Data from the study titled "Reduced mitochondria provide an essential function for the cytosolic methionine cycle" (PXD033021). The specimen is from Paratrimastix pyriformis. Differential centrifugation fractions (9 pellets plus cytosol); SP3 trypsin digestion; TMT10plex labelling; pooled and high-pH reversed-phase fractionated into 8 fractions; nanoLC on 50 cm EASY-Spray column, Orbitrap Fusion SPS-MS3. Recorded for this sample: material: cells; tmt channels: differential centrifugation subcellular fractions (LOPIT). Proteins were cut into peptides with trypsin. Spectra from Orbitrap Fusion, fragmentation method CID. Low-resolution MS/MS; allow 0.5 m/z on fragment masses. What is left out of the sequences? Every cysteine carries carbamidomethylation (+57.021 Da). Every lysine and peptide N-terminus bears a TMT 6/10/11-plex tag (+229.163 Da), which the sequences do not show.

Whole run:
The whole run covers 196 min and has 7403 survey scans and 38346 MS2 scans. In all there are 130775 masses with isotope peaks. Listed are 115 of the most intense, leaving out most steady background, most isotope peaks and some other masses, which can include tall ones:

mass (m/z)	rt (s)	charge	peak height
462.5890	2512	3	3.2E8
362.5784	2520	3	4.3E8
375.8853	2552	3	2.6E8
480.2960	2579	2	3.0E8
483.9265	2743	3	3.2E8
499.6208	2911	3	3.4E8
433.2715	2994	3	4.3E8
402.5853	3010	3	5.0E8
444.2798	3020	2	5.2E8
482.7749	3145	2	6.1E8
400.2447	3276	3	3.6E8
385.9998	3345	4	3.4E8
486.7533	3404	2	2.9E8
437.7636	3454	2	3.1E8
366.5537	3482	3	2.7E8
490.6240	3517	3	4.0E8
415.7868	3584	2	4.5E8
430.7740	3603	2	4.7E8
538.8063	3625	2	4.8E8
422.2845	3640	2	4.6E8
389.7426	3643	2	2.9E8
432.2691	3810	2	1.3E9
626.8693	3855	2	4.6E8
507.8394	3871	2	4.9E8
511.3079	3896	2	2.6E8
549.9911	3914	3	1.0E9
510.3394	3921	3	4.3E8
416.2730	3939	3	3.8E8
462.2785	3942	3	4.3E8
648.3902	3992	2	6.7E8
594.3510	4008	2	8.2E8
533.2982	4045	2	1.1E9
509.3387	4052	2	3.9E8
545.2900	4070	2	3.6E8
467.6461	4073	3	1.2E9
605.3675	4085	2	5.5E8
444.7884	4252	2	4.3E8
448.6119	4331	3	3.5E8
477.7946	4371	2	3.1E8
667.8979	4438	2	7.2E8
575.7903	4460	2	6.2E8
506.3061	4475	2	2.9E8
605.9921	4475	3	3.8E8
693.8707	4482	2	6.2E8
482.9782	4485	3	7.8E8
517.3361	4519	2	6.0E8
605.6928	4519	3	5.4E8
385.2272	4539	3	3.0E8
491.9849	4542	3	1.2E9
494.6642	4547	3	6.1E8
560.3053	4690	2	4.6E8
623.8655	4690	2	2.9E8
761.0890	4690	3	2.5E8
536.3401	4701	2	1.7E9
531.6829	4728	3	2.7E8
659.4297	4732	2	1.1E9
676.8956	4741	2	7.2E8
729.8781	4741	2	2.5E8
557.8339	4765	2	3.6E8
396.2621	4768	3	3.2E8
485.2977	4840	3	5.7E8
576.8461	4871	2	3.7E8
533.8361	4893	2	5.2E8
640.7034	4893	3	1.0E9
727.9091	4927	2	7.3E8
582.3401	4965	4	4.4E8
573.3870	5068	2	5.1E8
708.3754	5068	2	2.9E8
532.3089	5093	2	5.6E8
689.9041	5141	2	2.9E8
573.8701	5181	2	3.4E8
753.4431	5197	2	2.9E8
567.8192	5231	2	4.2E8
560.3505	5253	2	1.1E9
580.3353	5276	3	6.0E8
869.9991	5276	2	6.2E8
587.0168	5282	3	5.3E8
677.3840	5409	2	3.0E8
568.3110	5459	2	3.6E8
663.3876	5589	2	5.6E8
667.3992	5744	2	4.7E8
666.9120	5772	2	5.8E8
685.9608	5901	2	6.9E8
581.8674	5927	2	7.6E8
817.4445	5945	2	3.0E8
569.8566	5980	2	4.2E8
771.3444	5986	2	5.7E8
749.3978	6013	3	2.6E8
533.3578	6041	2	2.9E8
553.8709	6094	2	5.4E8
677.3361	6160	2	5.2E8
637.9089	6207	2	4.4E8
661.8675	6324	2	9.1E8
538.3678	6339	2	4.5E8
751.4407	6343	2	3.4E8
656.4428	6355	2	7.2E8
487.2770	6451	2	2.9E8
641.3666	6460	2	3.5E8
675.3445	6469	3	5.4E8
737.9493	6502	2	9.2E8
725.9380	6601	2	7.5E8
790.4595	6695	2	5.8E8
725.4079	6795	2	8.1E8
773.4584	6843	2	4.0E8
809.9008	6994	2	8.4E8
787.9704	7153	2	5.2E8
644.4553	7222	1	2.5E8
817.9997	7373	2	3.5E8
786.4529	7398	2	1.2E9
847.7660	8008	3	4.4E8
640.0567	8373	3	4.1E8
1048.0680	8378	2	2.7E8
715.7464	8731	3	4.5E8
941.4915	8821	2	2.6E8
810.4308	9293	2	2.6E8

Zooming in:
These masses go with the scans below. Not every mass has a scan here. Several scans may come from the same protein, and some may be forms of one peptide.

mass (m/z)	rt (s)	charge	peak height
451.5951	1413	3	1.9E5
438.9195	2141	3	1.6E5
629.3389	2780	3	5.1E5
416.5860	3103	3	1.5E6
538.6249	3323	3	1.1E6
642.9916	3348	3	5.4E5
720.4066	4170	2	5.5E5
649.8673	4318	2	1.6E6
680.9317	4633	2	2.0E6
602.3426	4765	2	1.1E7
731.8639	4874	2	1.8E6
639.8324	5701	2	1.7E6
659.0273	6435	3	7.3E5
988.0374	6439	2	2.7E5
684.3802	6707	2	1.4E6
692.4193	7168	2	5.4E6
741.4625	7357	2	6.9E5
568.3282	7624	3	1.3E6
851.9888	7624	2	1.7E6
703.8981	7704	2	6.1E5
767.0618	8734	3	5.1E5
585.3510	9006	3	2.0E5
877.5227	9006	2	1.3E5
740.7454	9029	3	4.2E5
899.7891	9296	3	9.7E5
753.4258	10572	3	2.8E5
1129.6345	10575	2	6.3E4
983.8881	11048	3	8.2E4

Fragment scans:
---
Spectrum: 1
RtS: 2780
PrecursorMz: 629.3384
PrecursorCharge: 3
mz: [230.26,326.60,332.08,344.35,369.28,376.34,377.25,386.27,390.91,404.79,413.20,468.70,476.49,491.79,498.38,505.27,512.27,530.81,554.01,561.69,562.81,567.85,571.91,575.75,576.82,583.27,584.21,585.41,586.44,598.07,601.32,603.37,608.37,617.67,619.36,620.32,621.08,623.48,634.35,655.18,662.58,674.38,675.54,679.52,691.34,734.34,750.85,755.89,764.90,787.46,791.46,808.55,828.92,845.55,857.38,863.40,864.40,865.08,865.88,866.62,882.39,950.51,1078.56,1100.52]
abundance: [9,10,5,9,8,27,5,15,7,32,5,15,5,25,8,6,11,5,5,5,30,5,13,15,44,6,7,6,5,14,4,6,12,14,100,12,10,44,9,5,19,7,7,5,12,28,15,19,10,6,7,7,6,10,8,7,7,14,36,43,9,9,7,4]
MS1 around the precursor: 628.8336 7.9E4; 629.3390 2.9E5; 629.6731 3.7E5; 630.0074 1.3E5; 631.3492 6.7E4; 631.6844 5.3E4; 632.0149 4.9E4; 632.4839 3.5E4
Ions assigned:
mz,ion
376.34,y1
377.25,y1+i
386.27,b1
404.79,b5²⁺
468.70,b6²⁺
505.27,y2
512.27,b7²⁺
530.81,y8-H2O²⁺
567.85,b8-H2O²⁺
576.82,b8²⁺
601.32,y4-H2O
619.36,y4
620.32,y4+i
623.48,prec-H2O³⁺
634.35,b9²⁺
679.52,b4
691.34,b11²⁺
734.34,y5
750.85,y12²⁺
755.89,b12²⁺
791.46,b5-NH3
808.55,b5
863.40,y6
950.51,y7
1078.56,y8
Best candidate: RPPVEQSEDGGEK
Estimated confidence: 99%
Competing matches: nothing close
Source protein: Uncharacterized protein (PAPYR_3669, A0ABQ8UM69)

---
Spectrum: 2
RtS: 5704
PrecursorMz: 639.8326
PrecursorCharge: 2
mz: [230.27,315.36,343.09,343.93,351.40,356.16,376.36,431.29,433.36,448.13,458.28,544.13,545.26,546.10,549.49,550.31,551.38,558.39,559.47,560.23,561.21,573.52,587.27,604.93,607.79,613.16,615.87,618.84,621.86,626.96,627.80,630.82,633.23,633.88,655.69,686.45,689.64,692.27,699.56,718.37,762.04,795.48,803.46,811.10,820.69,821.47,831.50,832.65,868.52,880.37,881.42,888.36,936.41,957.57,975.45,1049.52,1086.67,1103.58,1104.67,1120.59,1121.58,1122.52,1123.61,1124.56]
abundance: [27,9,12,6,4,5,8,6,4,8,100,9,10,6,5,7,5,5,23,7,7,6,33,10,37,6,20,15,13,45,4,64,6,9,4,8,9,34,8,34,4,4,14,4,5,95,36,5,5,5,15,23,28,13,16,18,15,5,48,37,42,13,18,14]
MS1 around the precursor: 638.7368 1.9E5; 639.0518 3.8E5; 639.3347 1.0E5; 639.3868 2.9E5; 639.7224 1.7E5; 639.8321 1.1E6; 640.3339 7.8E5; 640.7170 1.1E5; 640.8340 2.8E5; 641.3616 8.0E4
Ions assigned:
mz,ion
315.36,a1
343.09,b1
431.29,y4-NH3
448.13,y4
458.28,b2
559.47,a3
561.21,y5
587.27,b3
630.82,prec-H2O²⁺
692.27,y6
718.37,b4
803.46,y7-H2O or a5
821.47,y7
831.50,b5
832.65,b5+i
888.36,b6
936.41,y8
957.57,b7-H2O
975.45,b7
1086.67,b8-H2O
1104.67,b8
Best candidate: LDEMLGSER
Estimated confidence: 99%
Competing matches: nothing close
Source protein: Proactivator polypeptide (PAPYR_4284, A0ABQ8UK23)

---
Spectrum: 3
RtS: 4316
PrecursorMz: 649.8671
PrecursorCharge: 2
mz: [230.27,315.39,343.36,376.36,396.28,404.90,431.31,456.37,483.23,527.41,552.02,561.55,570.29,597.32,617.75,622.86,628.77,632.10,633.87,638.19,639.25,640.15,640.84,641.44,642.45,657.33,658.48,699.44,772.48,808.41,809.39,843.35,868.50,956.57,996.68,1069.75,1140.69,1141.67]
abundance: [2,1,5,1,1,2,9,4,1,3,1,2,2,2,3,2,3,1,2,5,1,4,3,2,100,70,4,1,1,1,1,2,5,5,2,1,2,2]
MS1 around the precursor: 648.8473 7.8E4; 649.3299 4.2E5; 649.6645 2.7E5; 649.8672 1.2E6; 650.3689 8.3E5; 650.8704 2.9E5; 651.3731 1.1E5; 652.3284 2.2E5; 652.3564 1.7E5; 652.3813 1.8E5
Ions assigned:
mz,ion
343.36,b1
431.31,y3
456.37,b2
527.41,b3
640.84,prec-H2O²⁺
642.45,b4
657.33,y5
658.48,y5+i
843.35,y7
868.50,b6
956.57,y8
996.68,b7
Best candidate: LIADPEQQR
Estimated confidence: 99%
Competing matches: nothing close
Source protein: GPI ethanolamine phosphate transferase 1 (PAPYR_3741, A0ABQ8UNJ2)

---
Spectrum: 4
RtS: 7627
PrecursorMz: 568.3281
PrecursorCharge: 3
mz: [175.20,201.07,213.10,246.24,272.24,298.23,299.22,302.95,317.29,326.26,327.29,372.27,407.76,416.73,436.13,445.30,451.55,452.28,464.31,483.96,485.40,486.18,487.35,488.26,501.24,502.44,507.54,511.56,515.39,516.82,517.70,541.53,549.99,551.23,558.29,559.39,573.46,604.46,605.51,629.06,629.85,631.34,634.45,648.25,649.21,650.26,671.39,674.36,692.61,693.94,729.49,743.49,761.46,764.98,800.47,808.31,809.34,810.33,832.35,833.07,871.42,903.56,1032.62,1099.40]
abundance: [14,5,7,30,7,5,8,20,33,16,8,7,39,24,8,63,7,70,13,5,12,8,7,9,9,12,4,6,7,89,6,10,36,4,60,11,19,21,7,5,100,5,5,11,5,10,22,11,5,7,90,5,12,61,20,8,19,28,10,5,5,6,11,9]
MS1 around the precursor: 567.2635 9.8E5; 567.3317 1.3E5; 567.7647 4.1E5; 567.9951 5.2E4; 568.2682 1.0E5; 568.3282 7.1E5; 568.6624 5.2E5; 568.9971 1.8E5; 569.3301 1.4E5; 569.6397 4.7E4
Ions assigned:
mz,ion
175.20,y1
246.24,y2
299.22,y3-H2O
317.29,y3
445.30,y4
452.28,b7²⁺
464.31,b2
515.39,y10²⁺
516.82,b8²⁺
558.29,y5
559.39,y5+i
573.46,b9²⁺
629.85,b10²⁺
671.39,y6
674.36,b4
693.94,b11²⁺
729.49,b12²⁺
743.49,b5-H2O
761.46,b5
764.98,b13²⁺
800.47,y7
871.42,y8
903.56,b7
1032.62,b8
Best candidate: AYPLSAAELLQAAR
Estimated confidence: 99%
Competing matches: nothing close
Source protein: Nuclear protein localization protein 4 (PAPYR_5351, A0ABQ8UJ45)

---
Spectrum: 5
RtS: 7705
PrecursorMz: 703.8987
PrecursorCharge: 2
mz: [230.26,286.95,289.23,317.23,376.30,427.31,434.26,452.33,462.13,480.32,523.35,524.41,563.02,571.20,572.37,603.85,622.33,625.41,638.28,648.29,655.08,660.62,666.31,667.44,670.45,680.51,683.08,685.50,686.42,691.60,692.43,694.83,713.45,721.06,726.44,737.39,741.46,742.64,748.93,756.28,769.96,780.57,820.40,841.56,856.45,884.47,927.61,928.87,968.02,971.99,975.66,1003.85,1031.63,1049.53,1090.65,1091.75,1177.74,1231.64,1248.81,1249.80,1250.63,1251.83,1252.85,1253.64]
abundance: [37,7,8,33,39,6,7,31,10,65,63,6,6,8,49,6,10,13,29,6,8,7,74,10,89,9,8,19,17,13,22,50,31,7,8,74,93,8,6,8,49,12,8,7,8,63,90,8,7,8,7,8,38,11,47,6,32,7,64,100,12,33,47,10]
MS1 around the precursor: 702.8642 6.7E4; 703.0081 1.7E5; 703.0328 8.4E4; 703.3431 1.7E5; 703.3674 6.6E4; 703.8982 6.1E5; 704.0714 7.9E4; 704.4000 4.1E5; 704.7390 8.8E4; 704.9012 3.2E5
Ions assigned:
mz,ion
289.23,a1
317.23,b1
376.30,y1
452.33,a2
480.32,b2
523.35,y2
524.41,y2+i
638.28,a3
648.29,b3-H2O
666.31,b3
667.44,b3+i
670.45,y3
694.83,prec-H2O²⁺
737.39,b4
741.46,y4
742.64,y4+i
856.45,a5
884.47,b5
927.61,y5
1031.63,b6
1090.65,y6
1091.75,y6+i
Best candidate: SYWAFFK
Estimated confidence: 99%
Competing matches: nothing close
Source protein: Dipeptidyl peptidase 1 (PAPYR_160, A0ABQ8UV17)

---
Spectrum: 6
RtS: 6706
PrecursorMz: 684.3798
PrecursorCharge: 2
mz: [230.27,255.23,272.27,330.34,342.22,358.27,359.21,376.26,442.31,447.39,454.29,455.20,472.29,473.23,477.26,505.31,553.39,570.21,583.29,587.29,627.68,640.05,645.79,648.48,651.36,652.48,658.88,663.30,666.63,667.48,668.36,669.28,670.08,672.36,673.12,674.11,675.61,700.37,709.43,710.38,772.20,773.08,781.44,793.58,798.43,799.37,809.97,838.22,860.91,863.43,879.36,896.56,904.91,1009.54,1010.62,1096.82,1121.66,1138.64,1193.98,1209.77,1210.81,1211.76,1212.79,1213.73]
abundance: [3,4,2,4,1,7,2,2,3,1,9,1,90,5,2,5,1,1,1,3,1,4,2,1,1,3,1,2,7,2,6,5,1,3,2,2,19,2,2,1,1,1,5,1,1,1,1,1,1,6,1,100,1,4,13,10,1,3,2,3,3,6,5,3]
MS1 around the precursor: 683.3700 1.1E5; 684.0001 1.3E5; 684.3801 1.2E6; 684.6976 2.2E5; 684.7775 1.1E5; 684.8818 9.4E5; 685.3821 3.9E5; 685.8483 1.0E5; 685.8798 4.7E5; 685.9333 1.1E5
Ions assigned:
mz,ion
255.23,y2-NH3
272.27,y2
330.34,a1
358.27,b1
454.29,y4-H2O
455.20,y4-H2O+i
472.29,y4
473.23,y4+i
477.26,a2
505.31,b2
587.29,y5
668.36,b3
675.61,prec-H2O²⁺
781.44,b4
863.43,y7
896.56,b5
1009.54,b6
1010.62,y8
1096.82,b7
Best candidate: QFYLDLSPR
Estimated confidence: 99%
Competing matches: nothing close
Source protein: Rab proteins geranylgeranyltransferase component A (PAPYR_4445, A0ABQ8UKE3)

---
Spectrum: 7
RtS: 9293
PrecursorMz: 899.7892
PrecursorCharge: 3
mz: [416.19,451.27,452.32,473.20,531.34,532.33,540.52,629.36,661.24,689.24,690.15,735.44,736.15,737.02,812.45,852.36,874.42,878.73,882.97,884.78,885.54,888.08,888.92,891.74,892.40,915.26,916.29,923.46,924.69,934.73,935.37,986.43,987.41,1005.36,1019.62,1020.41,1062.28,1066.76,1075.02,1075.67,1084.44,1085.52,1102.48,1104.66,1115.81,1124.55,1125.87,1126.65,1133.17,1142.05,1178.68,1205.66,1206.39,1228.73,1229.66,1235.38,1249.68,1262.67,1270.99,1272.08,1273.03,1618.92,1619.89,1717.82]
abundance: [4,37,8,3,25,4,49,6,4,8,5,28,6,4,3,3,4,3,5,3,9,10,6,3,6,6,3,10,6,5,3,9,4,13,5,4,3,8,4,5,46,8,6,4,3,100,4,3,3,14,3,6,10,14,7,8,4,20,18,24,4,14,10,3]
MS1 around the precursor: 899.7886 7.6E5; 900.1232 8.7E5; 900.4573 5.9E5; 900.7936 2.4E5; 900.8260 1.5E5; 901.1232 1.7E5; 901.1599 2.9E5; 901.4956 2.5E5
Ions assigned:
mz,ion
416.19,b1
451.27,y3
452.32,y3+i
531.34,b2
532.33,b2+i
540.52,y8²⁺
689.24,b4
735.44,y12²⁺
882.97,y15-H2O²⁺
888.08,b14²⁺
915.26,b6
916.29,b6+i
923.46,y7
986.43,b7
987.41,b7+i
1005.36,y17²⁺
1066.76,b17²⁺
1084.44,y19²⁺
1124.55,b18²⁺
1142.05,y20²⁺
1205.66,b19²⁺
1228.73,b9
1229.66,b9+i
1618.92,b13
1619.89,b13+i
Best candidate: WDGTPEALEGFADRPFLDYLR
Estimated confidence: 99%
Competing matches: nothing close
Source protein: Rab proteins geranylgeranyltransferase component A (PAPYR_4445, A0ABQ8UKE3)

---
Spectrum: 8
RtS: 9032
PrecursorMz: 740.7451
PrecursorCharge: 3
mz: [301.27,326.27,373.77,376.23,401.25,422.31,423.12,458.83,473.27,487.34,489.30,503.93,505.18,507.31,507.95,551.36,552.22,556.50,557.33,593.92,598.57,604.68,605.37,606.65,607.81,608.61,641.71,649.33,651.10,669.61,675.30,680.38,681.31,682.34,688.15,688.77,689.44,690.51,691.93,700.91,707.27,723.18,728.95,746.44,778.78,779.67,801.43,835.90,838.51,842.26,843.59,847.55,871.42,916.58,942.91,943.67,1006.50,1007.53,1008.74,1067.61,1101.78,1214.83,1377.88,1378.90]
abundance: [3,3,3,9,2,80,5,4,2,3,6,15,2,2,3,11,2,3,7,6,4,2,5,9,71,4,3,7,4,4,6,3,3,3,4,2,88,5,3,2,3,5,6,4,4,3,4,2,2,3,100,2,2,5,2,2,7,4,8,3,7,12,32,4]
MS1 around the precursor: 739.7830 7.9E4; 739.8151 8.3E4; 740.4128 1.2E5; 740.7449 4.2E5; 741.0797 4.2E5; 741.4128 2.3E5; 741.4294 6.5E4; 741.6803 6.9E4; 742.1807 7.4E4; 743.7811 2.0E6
Ions assigned:
mz,ion
376.23,y1
422.31,y5²⁺
487.34,b7²⁺
489.30,y2
503.93,y6²⁺
551.36,b8²⁺
557.33,b3-H2O
607.81,b9²⁺
649.33,y3
689.44,b10²⁺
746.44,y4
801.43,b5
843.59,y5
916.58,b6
1006.50,y6
1007.53,y6+i
1101.78,b8
1214.83,b9
1377.88,b10
1378.90,b10+i
Best candidate: MDVLLDGQLYPPCIK
Estimated confidence: 99%
Competing matches: nothing close
Source protein: Uncharacterized protein (PAPYR_871, A0ABQ8UUQ2)

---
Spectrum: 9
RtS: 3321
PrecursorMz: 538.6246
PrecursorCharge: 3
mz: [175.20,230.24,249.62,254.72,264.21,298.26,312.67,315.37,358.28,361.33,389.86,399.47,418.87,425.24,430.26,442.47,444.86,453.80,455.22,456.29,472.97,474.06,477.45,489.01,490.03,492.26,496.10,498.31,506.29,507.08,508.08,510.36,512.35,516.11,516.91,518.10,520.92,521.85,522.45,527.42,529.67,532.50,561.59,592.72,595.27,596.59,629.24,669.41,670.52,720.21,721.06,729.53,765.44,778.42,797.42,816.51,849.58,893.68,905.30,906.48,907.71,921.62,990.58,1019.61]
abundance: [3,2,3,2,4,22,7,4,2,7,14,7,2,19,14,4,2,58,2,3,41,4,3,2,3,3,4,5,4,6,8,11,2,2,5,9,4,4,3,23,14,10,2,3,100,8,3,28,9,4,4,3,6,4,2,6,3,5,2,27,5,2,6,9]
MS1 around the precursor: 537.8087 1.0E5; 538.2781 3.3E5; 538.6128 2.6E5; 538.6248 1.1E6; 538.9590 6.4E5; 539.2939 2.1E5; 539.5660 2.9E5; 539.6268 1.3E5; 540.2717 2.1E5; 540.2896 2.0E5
Ions assigned:
mz,ion
175.20,y1
298.26,y5²⁺
389.86,b6²⁺ or y12-H2O³⁺
425.24,b7²⁺
430.26,b2
453.80,b8²⁺
498.31,y4
510.36,b9²⁺
527.42,b3
595.27,y5
765.44,y7
778.42,b6
849.58,b7
906.48,b8
990.58,y10
1019.61,b9
Best candidate: EAPPPGAGIPHADR
Estimated confidence: 99%
Competing matches: nothing close
Source protein: Uncharacterized protein (PAPYR_871, A0ABQ8UUQ2)

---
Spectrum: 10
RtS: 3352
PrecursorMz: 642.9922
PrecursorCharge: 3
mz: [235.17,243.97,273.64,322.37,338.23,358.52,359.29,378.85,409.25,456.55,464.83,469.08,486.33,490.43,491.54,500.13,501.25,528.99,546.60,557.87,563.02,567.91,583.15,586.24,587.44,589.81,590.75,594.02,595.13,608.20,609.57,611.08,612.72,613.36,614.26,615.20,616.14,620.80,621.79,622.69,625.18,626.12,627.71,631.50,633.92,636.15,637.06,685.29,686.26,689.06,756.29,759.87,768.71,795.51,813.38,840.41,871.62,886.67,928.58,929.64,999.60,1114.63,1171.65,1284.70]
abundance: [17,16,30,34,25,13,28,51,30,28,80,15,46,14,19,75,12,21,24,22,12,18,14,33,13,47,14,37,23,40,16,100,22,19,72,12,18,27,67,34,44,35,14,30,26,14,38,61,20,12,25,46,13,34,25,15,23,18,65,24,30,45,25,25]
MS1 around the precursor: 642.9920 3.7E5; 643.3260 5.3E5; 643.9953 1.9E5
Ions assigned:
mz,ion
322.37,y5²⁺
338.23,y2
378.85,y6²⁺
409.25,y3
464.83,y8²⁺
486.33,b3
491.54,b8-H2O²⁺ or y9-H2O²⁺
500.13,y9²⁺ or b8²⁺
528.99,b9²⁺
557.87,y10²⁺
586.24,b10²⁺
621.79,y11²⁺
633.92,b11-H2O²⁺
637.06,prec-H2O³⁺
759.87,b13²⁺
795.51,b14²⁺ or b6-H2O
871.62,y7
928.58,y8 or b7
999.60,y9 or b8
1114.63,y10
1171.65,b10
1284.70,b11
Best candidate: AGQQAQDAGDLPHAYR
Estimated confidence: 99%
Competing matches: nothing close
Source protein: F-box/LRR-repeat protein 15-like leucin rich repeat domain-containing protein (PAPYR_9078, A0ABQ8UEW0)

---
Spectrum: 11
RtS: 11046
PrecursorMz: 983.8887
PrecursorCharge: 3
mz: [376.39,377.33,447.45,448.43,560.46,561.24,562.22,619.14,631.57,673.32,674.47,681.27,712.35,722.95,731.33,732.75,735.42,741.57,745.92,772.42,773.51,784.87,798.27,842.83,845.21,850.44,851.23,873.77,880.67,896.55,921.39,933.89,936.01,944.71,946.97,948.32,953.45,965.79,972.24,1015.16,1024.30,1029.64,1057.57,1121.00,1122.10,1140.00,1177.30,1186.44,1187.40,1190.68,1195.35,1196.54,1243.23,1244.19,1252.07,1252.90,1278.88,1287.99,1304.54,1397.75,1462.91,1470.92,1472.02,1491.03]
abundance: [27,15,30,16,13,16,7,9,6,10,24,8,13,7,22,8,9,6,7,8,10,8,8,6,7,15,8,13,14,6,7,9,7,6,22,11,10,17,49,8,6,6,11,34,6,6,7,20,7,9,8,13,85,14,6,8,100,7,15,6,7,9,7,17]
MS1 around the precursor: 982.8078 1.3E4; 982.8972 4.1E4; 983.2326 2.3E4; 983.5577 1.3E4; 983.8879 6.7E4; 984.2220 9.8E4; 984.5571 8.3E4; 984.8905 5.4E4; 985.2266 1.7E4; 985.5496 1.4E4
Ions assigned: -
Best candidate: not identified

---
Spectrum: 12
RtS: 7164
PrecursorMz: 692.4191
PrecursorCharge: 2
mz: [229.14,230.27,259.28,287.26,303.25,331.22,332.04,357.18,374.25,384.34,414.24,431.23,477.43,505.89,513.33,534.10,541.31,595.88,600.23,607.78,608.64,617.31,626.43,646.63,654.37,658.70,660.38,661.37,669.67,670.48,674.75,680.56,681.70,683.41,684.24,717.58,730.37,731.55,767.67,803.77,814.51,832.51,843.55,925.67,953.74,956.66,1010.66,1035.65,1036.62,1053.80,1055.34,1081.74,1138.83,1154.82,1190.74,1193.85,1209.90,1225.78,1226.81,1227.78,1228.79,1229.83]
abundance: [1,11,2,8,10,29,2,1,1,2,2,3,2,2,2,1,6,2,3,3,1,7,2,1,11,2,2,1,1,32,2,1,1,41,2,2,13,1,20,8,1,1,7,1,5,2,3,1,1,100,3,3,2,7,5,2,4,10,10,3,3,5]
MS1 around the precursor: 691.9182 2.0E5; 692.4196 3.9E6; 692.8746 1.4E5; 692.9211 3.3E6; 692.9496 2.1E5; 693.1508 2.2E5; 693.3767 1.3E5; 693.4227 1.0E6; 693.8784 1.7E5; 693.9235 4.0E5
Ions assigned:
mz,ion
303.25,y3 or a1
331.22,b1
414.24,y5-NH3
431.23,y5
541.31,b3
600.23,y6-NH3
617.31,y6
654.37,b4
683.41,prec-H2O²⁺
730.37,y7
731.55,y7+i
767.67,b5
843.55,y8
953.74,b6
956.66,y9
1010.66,b7
1053.80,y10
1081.74,b8
1138.83,b9
1209.90,b10
Best candidate: TPLILWGAGAR
Estimated confidence: 99%
Competing matches: nothing close
Source protein: GPI ethanolamine phosphate transferase 1 (PAPYR_3741, A0ABQ8UNJ2)

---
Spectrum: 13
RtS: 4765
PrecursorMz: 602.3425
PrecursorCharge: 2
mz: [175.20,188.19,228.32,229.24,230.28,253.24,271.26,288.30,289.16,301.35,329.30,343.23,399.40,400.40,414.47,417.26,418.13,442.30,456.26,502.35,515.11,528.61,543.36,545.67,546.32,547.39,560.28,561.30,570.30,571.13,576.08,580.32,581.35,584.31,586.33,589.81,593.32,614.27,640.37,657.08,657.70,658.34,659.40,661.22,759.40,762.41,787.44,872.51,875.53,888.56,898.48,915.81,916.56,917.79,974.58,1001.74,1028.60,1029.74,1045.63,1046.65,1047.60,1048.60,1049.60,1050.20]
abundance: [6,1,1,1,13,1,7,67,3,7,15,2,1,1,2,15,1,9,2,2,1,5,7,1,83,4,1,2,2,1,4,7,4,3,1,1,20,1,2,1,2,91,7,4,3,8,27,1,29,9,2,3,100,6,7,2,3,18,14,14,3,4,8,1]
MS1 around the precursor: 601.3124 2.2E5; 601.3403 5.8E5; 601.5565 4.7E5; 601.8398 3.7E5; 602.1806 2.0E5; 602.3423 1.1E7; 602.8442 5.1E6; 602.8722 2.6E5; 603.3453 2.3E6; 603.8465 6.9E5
Ions assigned:
mz,ion
175.20,y1
271.26,y2-NH3
288.30,y2
301.35,a1
329.30,b1
417.26,y3
418.13,y3+i
442.30,b2
543.36,b3
546.32,y4
547.39,y4+i
593.32,prec-H2O²⁺
658.34,b4
659.40,b4+i
661.22,y5
759.40,a5
762.41,y6
787.44,b5
875.53,y7
888.56,a6
898.48,b6-H2O
916.56,b6
1029.74,b7
Best candidate: VLTDEELR
Estimated confidence: 99%
Competing matches: nothing close
Source protein: F-box domain-containing protein (PAPYR_1864, A0ABQ8UUI8)

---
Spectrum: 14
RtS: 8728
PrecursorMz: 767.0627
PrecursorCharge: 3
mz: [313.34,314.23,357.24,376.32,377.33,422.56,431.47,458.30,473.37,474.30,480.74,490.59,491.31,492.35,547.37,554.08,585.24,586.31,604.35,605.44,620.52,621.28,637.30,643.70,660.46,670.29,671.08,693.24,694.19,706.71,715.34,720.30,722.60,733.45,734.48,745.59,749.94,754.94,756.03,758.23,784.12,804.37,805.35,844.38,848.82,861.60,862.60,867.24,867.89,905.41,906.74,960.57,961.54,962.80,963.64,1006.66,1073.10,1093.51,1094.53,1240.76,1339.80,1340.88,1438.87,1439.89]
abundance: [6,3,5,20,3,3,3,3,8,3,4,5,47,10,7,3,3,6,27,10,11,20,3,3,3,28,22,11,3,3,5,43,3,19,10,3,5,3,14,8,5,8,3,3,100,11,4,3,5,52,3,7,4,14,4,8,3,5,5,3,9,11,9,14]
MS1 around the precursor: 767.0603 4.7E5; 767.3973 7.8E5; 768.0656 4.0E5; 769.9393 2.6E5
Ions assigned:
mz,ion
376.32,y1
377.33,y1+i
431.47,y5²⁺
458.30,b2
473.37,y2-H2O
491.31,y2
492.35,y2+i
547.37,b7²⁺
604.35,y3
605.44,y3+i
621.28,b8²⁺
670.29,b9²⁺
720.30,b10²⁺
733.45,y4
734.48,y4+i
784.12,b11²⁺
804.37,b5
805.35,b5+i
848.82,b12²⁺
861.60,y5
862.60,y5+i
905.41,b13²⁺
960.57,y6
961.54,y6+i
962.80,b14²⁺
1093.51,b7
1240.76,b8
1339.80,b9
1438.87,b10
Best candidate: VECSVCEFVVQELDK
Estimated confidence: 99%
Competing matches: nothing close
Source protein: Proactivator polypeptide (PAPYR_4284, A0ABQ8UK23)

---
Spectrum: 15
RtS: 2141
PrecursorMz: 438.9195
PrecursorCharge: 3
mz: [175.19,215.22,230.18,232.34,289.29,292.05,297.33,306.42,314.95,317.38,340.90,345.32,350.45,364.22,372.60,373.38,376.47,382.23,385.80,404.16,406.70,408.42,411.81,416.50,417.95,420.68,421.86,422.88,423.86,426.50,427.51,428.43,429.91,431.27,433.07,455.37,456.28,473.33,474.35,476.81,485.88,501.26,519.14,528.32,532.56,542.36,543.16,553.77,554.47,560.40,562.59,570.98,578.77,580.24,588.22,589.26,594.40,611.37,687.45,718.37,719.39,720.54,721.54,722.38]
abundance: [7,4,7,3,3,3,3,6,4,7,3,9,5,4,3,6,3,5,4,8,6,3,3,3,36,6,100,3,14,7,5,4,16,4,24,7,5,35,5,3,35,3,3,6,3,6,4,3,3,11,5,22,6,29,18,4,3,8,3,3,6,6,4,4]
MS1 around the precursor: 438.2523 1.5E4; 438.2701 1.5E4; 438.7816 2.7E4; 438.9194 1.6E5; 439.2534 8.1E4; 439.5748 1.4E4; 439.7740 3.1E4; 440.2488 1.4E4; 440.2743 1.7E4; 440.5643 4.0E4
Ions assigned:
mz,ion
175.19,y1
345.32,y3
421.86,b6²⁺
433.07,prec-H2O³⁺
473.33,y4
474.35,y4+i
485.88,b7²⁺
570.98,b9²⁺
588.22,y5
589.26,y5+i
687.45,y6
Best candidate: RGQGVDQIGR
Estimated confidence: 99%
Competing matches: nothing close
Source protein: Zinc finger matrin-type protein 2 (PAPYR_2575, A0ABQ8URH4)

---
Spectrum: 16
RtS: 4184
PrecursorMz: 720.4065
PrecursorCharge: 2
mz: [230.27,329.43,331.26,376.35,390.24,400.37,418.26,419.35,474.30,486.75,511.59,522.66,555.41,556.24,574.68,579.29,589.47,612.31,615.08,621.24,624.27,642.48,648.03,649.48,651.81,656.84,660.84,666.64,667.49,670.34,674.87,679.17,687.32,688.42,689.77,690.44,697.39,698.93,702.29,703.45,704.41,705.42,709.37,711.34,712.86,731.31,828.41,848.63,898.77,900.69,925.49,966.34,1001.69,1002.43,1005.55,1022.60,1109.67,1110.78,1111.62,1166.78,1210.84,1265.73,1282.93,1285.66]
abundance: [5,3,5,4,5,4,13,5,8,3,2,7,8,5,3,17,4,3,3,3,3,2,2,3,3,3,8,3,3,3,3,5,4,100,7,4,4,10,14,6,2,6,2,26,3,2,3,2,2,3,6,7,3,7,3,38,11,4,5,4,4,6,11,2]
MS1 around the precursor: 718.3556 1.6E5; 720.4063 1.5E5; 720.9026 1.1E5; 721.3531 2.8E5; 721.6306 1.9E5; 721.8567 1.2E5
Ions assigned:
mz,ion
331.26,b1
390.24,a2
400.37,b2-H2O
418.26,b2
419.35,b2+i
474.30,y4
555.41,y11²⁺
612.31,b4
709.37,b5
711.34,prec-H2O²⁺
828.41,y8
925.49,y9
1005.55,y10-NH3
1022.60,y10
1109.67,y11
1110.78,y11+i
1166.78,b10
1265.73,b11
Best candidate: TSPPPGAESIVR
Estimated confidence: 99%
Competing matches: nothing close
Source protein: Centrosomal protein of 44 kDa (PAPYR_3134, A0ABQ8US17)

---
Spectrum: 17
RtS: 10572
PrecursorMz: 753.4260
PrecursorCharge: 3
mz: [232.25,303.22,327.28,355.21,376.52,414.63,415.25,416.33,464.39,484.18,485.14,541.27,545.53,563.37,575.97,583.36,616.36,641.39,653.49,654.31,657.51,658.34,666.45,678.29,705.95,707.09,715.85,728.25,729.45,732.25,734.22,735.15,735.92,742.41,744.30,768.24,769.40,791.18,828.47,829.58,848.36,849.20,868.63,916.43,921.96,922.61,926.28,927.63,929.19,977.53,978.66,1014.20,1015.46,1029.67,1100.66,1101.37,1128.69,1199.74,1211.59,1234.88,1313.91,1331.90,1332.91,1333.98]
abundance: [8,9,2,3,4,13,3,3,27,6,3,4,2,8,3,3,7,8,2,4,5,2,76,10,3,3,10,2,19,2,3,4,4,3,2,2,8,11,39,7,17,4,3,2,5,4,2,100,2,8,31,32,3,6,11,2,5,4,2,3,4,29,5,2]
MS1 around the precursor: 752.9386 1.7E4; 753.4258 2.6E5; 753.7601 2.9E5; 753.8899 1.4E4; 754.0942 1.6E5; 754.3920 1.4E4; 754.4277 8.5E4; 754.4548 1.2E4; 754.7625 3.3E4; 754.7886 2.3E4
Ions assigned:
mz,ion
232.25,y2
303.22,y3
464.39,b7²⁺
563.37,y5
616.36,b4
641.39,b11²⁺
666.45,y13²⁺
678.29,y6
705.95,b12²⁺
715.85,y14²⁺
729.45,b5
791.18,b14²⁺
828.47,b6
829.58,b6+i
848.36,y8 or b15²⁺
927.63,b7
977.53,y9
978.66,b17²⁺
1014.20,b18²⁺
1331.90,y13
1332.91,y13+i
Best candidate: DLSALVVPSGIEGLDFLAGR
Estimated confidence: 99%
Competing matches: nothing close
Source protein: F-box domain-containing protein (PAPYR_1864, A0ABQ8UUI8)

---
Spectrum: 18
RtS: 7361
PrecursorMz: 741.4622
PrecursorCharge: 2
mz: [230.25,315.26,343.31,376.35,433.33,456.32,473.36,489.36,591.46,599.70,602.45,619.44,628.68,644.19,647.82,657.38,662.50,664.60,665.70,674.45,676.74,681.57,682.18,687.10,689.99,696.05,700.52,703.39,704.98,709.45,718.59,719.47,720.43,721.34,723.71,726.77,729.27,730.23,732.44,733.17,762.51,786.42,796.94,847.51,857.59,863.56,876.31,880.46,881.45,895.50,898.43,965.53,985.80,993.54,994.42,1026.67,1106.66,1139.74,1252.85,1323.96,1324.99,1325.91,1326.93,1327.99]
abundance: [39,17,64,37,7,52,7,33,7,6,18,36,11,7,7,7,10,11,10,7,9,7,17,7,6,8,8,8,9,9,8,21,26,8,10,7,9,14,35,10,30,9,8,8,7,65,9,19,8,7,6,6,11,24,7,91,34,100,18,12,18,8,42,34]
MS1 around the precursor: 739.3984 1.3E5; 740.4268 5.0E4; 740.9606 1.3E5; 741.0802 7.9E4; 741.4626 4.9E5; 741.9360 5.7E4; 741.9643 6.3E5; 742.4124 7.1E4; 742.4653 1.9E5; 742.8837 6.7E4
Ions assigned:
mz,ion
315.26,a1
343.31,b1
376.35,y1
456.32,b2
489.36,y2
591.46,a3
602.45,y3
619.44,b3
720.43,b4
721.34,b4+i
732.44,prec-H2O²⁺
762.51,y4
863.56,y5
880.46,b5
881.45,b5+i
965.53,a6
993.54,b6
994.42,b6+i
1026.67,y6
1106.66,b7
1139.74,y7
Best candidate: IIYTCLLK
Estimated confidence: 99%
Competing matches: nothing close
Source protein: Piwi-like protein (PAPYR_7411, A0ABQ8UHF4)

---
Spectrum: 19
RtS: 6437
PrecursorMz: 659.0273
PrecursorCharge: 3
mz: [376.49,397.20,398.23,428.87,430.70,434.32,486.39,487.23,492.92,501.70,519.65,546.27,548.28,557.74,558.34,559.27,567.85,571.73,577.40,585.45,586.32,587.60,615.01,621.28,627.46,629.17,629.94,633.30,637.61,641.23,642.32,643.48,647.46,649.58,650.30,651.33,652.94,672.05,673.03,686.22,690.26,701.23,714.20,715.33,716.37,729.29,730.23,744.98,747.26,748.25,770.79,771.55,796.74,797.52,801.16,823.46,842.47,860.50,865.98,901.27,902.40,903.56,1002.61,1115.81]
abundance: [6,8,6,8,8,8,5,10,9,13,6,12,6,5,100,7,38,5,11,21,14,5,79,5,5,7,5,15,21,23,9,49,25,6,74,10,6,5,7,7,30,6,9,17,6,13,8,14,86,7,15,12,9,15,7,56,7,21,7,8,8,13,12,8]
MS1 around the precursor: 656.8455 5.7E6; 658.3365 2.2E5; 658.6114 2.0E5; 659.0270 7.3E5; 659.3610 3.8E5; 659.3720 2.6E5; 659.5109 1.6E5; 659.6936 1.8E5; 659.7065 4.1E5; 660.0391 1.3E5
Ions assigned:
mz,ion
430.70,y8²⁺
487.23,y9²⁺
546.27,y4
558.34,b8²⁺
585.45,b3
615.01,b9²⁺
633.30,y5
643.48,b10²⁺
672.05,b11²⁺
690.26,y6
715.33,b12²⁺
729.29,y7-H2O
730.23,y7-H2O+i
747.26,y7
748.25,y7+i
860.50,y8
1002.61,b7
1115.81,b8
Best candidate: ELLTSTQILGGSDQQR
Estimated confidence: 99%
Competing matches: nothing close
Source protein: Centrosomal protein of 44 kDa (PAPYR_3134, A0ABQ8US17)

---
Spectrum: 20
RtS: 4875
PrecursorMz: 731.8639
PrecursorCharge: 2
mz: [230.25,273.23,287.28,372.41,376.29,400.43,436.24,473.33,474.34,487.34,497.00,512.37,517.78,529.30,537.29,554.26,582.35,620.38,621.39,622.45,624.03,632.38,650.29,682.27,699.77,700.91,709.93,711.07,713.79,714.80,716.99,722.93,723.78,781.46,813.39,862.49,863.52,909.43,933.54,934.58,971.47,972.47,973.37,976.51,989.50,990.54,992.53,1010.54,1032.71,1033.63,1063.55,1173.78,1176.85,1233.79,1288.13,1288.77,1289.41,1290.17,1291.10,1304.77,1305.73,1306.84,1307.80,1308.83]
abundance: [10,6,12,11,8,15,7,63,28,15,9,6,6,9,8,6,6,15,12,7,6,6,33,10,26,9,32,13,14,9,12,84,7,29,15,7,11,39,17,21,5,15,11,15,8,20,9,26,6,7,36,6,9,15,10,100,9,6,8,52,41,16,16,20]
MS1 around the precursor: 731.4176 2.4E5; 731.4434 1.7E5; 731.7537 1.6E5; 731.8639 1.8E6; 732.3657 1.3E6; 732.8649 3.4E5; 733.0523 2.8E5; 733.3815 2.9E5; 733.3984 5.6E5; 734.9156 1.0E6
Ions assigned:
mz,ion
273.23,y2-NH3
287.28,b1
372.41,a2
400.43,b2
436.24,y3-NH3
487.34,b3
537.29,y4-NH3
554.26,y4
632.38,b4-H2O
650.29,b4
682.27,y5
722.93,prec-H2O²⁺
781.46,b5
813.39,y6
909.43,b6
976.51,y7
992.53,b7-H2O
1010.54,b7
1063.55,y8
1173.78,b8
1288.77,b9
Best candidate: GLSYMQTYDR
Estimated confidence: 99%
Competing matches: nothing close
Source protein: GPI ethanolamine phosphate transferase 1 (PAPYR_3741, A0ABQ8UNJ2)

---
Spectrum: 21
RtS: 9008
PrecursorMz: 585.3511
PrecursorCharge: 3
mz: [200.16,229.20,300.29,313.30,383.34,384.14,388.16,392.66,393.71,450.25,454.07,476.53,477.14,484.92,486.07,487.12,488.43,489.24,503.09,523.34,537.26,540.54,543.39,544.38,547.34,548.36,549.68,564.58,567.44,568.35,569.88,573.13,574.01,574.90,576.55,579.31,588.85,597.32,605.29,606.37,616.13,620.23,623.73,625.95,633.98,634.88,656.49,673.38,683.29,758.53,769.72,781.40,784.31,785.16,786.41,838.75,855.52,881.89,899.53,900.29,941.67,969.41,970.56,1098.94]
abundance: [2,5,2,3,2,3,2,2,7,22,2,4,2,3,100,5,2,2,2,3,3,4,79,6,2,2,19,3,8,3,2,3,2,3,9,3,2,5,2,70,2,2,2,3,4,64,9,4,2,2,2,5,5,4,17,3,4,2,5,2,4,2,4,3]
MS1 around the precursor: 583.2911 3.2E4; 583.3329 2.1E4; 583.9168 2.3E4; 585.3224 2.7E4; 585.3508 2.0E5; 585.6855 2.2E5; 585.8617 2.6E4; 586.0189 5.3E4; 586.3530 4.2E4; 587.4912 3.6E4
Ions assigned:
mz,ion
392.66,y7²⁺
450.25,b7²⁺
484.92,y9²⁺
486.07,b8²⁺ or y4
543.39,y5
544.38,y5+i
549.68,b9²⁺
569.88,y11²⁺
606.37,b10²⁺
634.88,b11²⁺
656.49,y6
673.38,b5
784.31,y7
786.41,b6
855.52,y8
899.53,b7
970.56,b8
Best candidate: ASLDGLLAQLGPTLR
Estimated confidence: 99%
Competing matches: nothing close
Source protein: F-box domain-containing protein (PAPYR_1864, A0ABQ8UUI8)

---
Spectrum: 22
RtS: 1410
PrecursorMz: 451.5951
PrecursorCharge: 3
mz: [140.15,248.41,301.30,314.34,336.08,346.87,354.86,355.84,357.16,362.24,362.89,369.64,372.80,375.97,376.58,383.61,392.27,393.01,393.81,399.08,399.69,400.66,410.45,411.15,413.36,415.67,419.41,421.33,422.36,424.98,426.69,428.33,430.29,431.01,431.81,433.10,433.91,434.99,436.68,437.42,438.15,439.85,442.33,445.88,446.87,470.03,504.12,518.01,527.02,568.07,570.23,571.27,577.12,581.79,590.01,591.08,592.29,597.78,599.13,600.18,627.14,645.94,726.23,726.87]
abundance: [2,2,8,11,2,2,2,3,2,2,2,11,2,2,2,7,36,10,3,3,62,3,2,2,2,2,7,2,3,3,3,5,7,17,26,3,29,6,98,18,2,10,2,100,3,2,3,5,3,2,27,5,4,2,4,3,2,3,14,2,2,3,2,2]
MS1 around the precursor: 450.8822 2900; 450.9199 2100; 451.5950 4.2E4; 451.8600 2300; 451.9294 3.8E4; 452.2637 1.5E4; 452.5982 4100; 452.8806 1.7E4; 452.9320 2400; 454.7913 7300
Ions assigned: -
Best candidate: no confident match

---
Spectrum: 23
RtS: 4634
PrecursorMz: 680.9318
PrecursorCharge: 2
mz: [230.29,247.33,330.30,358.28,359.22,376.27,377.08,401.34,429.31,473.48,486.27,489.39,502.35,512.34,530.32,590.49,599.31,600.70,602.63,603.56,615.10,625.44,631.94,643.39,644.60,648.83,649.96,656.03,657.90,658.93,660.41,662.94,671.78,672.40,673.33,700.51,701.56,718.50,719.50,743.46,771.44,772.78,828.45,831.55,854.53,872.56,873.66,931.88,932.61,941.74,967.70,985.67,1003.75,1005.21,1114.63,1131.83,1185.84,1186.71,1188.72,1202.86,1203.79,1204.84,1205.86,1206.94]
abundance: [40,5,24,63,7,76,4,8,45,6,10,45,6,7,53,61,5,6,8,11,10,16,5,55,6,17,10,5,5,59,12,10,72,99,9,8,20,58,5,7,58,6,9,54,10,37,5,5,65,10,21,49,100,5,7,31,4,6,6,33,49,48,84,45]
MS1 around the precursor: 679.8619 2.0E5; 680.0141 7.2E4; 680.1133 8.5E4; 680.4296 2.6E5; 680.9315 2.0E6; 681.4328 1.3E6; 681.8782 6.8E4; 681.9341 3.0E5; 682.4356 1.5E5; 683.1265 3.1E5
Ions assigned:
mz,ion
330.30,a1
358.28,b1
376.27,y1
377.08,y1+i
401.34,a2
429.31,b2
489.39,y2
512.34,b3-H2O
530.32,b3
590.49,y3
625.44,b4-H2O
643.39,b4
671.78,prec-H2O²⁺
700.51,y4-H2O
701.56,y4-NH3
718.50,y4
719.50,y4+i
743.46,a5
771.44,b5
831.55,y5
854.53,b6-H2O
872.56,b6
873.66,b6+i
932.61,y6
967.70,b7-H2O
985.67,b7
1003.75,y7
Best candidate: QATLQTLK
Estimated confidence: 99%
Competing matches: nothing close
Source protein: Nuclear protein localization protein 4 (PAPYR_5351, A0ABQ8UJ45)

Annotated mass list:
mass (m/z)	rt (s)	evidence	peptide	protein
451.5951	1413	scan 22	unassigned	-
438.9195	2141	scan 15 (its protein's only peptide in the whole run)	RGQGVDQIGR	Zinc finger matrin-type protein 2 (A0ABQ8URH4) (rests on one peptide)
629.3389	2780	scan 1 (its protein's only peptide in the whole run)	RPPVEQSEDGGEK	Uncharacterized protein (A0ABQ8UM69) (rests on one peptide)
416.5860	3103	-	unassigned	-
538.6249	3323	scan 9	EAPPPGAGIPHADR	Uncharacterized protein (A0ABQ8UUQ2)
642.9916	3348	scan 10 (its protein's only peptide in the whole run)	AGQQAQDAGDLPHAYR	F-box/LRR-repeat protein 15-like leucin rich repeat domain-containing protein (A0ABQ8UEW0) (rests on one peptide)
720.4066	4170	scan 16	TSPPPGAESIVR	Centrosomal protein of 44 kDa (A0ABQ8US17)
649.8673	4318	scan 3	LIADPEQQR	GPI ethanolamine phosphate transferase 1 (A0ABQ8UNJ2)
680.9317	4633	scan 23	QATLQTLK	Nuclear protein localization protein 4 (A0ABQ8UJ45)
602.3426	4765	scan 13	VLTDEELR	F-box domain-containing protein (A0ABQ8UUI8)
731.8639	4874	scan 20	GLSYMQTYDR	GPI ethanolamine phosphate transferase 1 (A0ABQ8UNJ2)
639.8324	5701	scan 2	LDEMLGSER	Proactivator polypeptide (A0ABQ8UK23)
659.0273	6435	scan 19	ELLTSTQILGGSDQQR	Centrosomal protein of 44 kDa (A0ABQ8US17)
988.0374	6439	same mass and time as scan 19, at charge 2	ELLTSTQILGGSDQQR	Centrosomal protein of 44 kDa (A0ABQ8US17)
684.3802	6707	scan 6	QFYLDLSPR	Rab proteins geranylgeranyltransferase component A (A0ABQ8UKE3)
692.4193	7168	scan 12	TPLILWGAGAR	GPI ethanolamine phosphate transferase 1 (A0ABQ8UNJ2)
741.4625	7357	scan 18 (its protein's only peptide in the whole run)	IIYTCLLK	Piwi-like protein (A0ABQ8UHF4) (rests on one peptide)
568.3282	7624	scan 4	AYPLSAAELLQAAR	Nuclear protein localization protein 4 (A0ABQ8UJ45)
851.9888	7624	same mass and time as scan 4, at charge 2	AYPLSAAELLQAAR	Nuclear protein localization protein 4 (A0ABQ8UJ45)
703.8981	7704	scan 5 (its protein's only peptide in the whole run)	SYWAFFK	Dipeptidyl peptidase 1 (A0ABQ8UV17) (rests on one peptide)
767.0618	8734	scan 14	VECSVCEFVVQELDK	Proactivator polypeptide (A0ABQ8UK23)
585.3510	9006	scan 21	ASLDGLLAQLGPTLR	F-box domain-containing protein (A0ABQ8UUI8)
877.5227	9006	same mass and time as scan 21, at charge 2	ASLDGLLAQLGPTLR	F-box domain-containing protein (A0ABQ8UUI8)
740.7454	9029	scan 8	MDVLLDGQLYPPCIK	Uncharacterized protein (A0ABQ8UUQ2)
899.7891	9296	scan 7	WDGTPEALEGFADRPFLDYLR	Rab proteins geranylgeranyltransferase component A (A0ABQ8UKE3)
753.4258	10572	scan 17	DLSALVVPSGIEGLDFLAGR	F-box domain-containing protein (A0ABQ8UUI8)
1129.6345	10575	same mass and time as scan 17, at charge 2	DLSALVVPSGIEGLDFLAGR	F-box domain-containing protein (A0ABQ8UUI8)
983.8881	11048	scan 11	unassigned	-

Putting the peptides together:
- Scans 2 and 14: 2 peptides of Proactivator polypeptide (PAPYR_4284, A0ABQ8UK23). These scans cover residues 50-64 and 589-597 of its 754 residues.
- Scans 3, 12 and 20: 3 peptides of GPI ethanolamine phosphate transferase 1 (PAPYR_3741, A0ABQ8UNJ2). These scans cover residues 294-304, 308-316 and 455-464 of its 946 residues.
- Scans 4 and 23: 2 peptides of Nuclear protein localization protein 4 (PAPYR_5351, A0ABQ8UJ45). These scans cover residues 470-483 and 583-590 of its 653 residues.
- Scans 6 and 7: 2 peptides of Rab proteins geranylgeranyltransferase component A (PAPYR_4445, A0ABQ8UKE3). These scans cover residues 94-102 and 174-194 of its 877 residues.
- Scans 8 and 9: 2 peptides of Uncharacterized protein (PAPYR_871, A0ABQ8UUQ2). These scans cover residues 416-429 and 800-814 of its 841 residues.
- Scans 13, 17 and 21: 3 peptides of F-box domain-containing protein (PAPYR_1864, A0ABQ8UUI8). These scans cover residues 117-124, 188-207 and 606-620 of its 766 residues.
- Scans 16 and 19: 2 peptides of Centrosomal protein of 44 kDa (PAPYR_3134, A0ABQ8US17). These scans cover residues 147-162 and 239-250 of its 662 residues.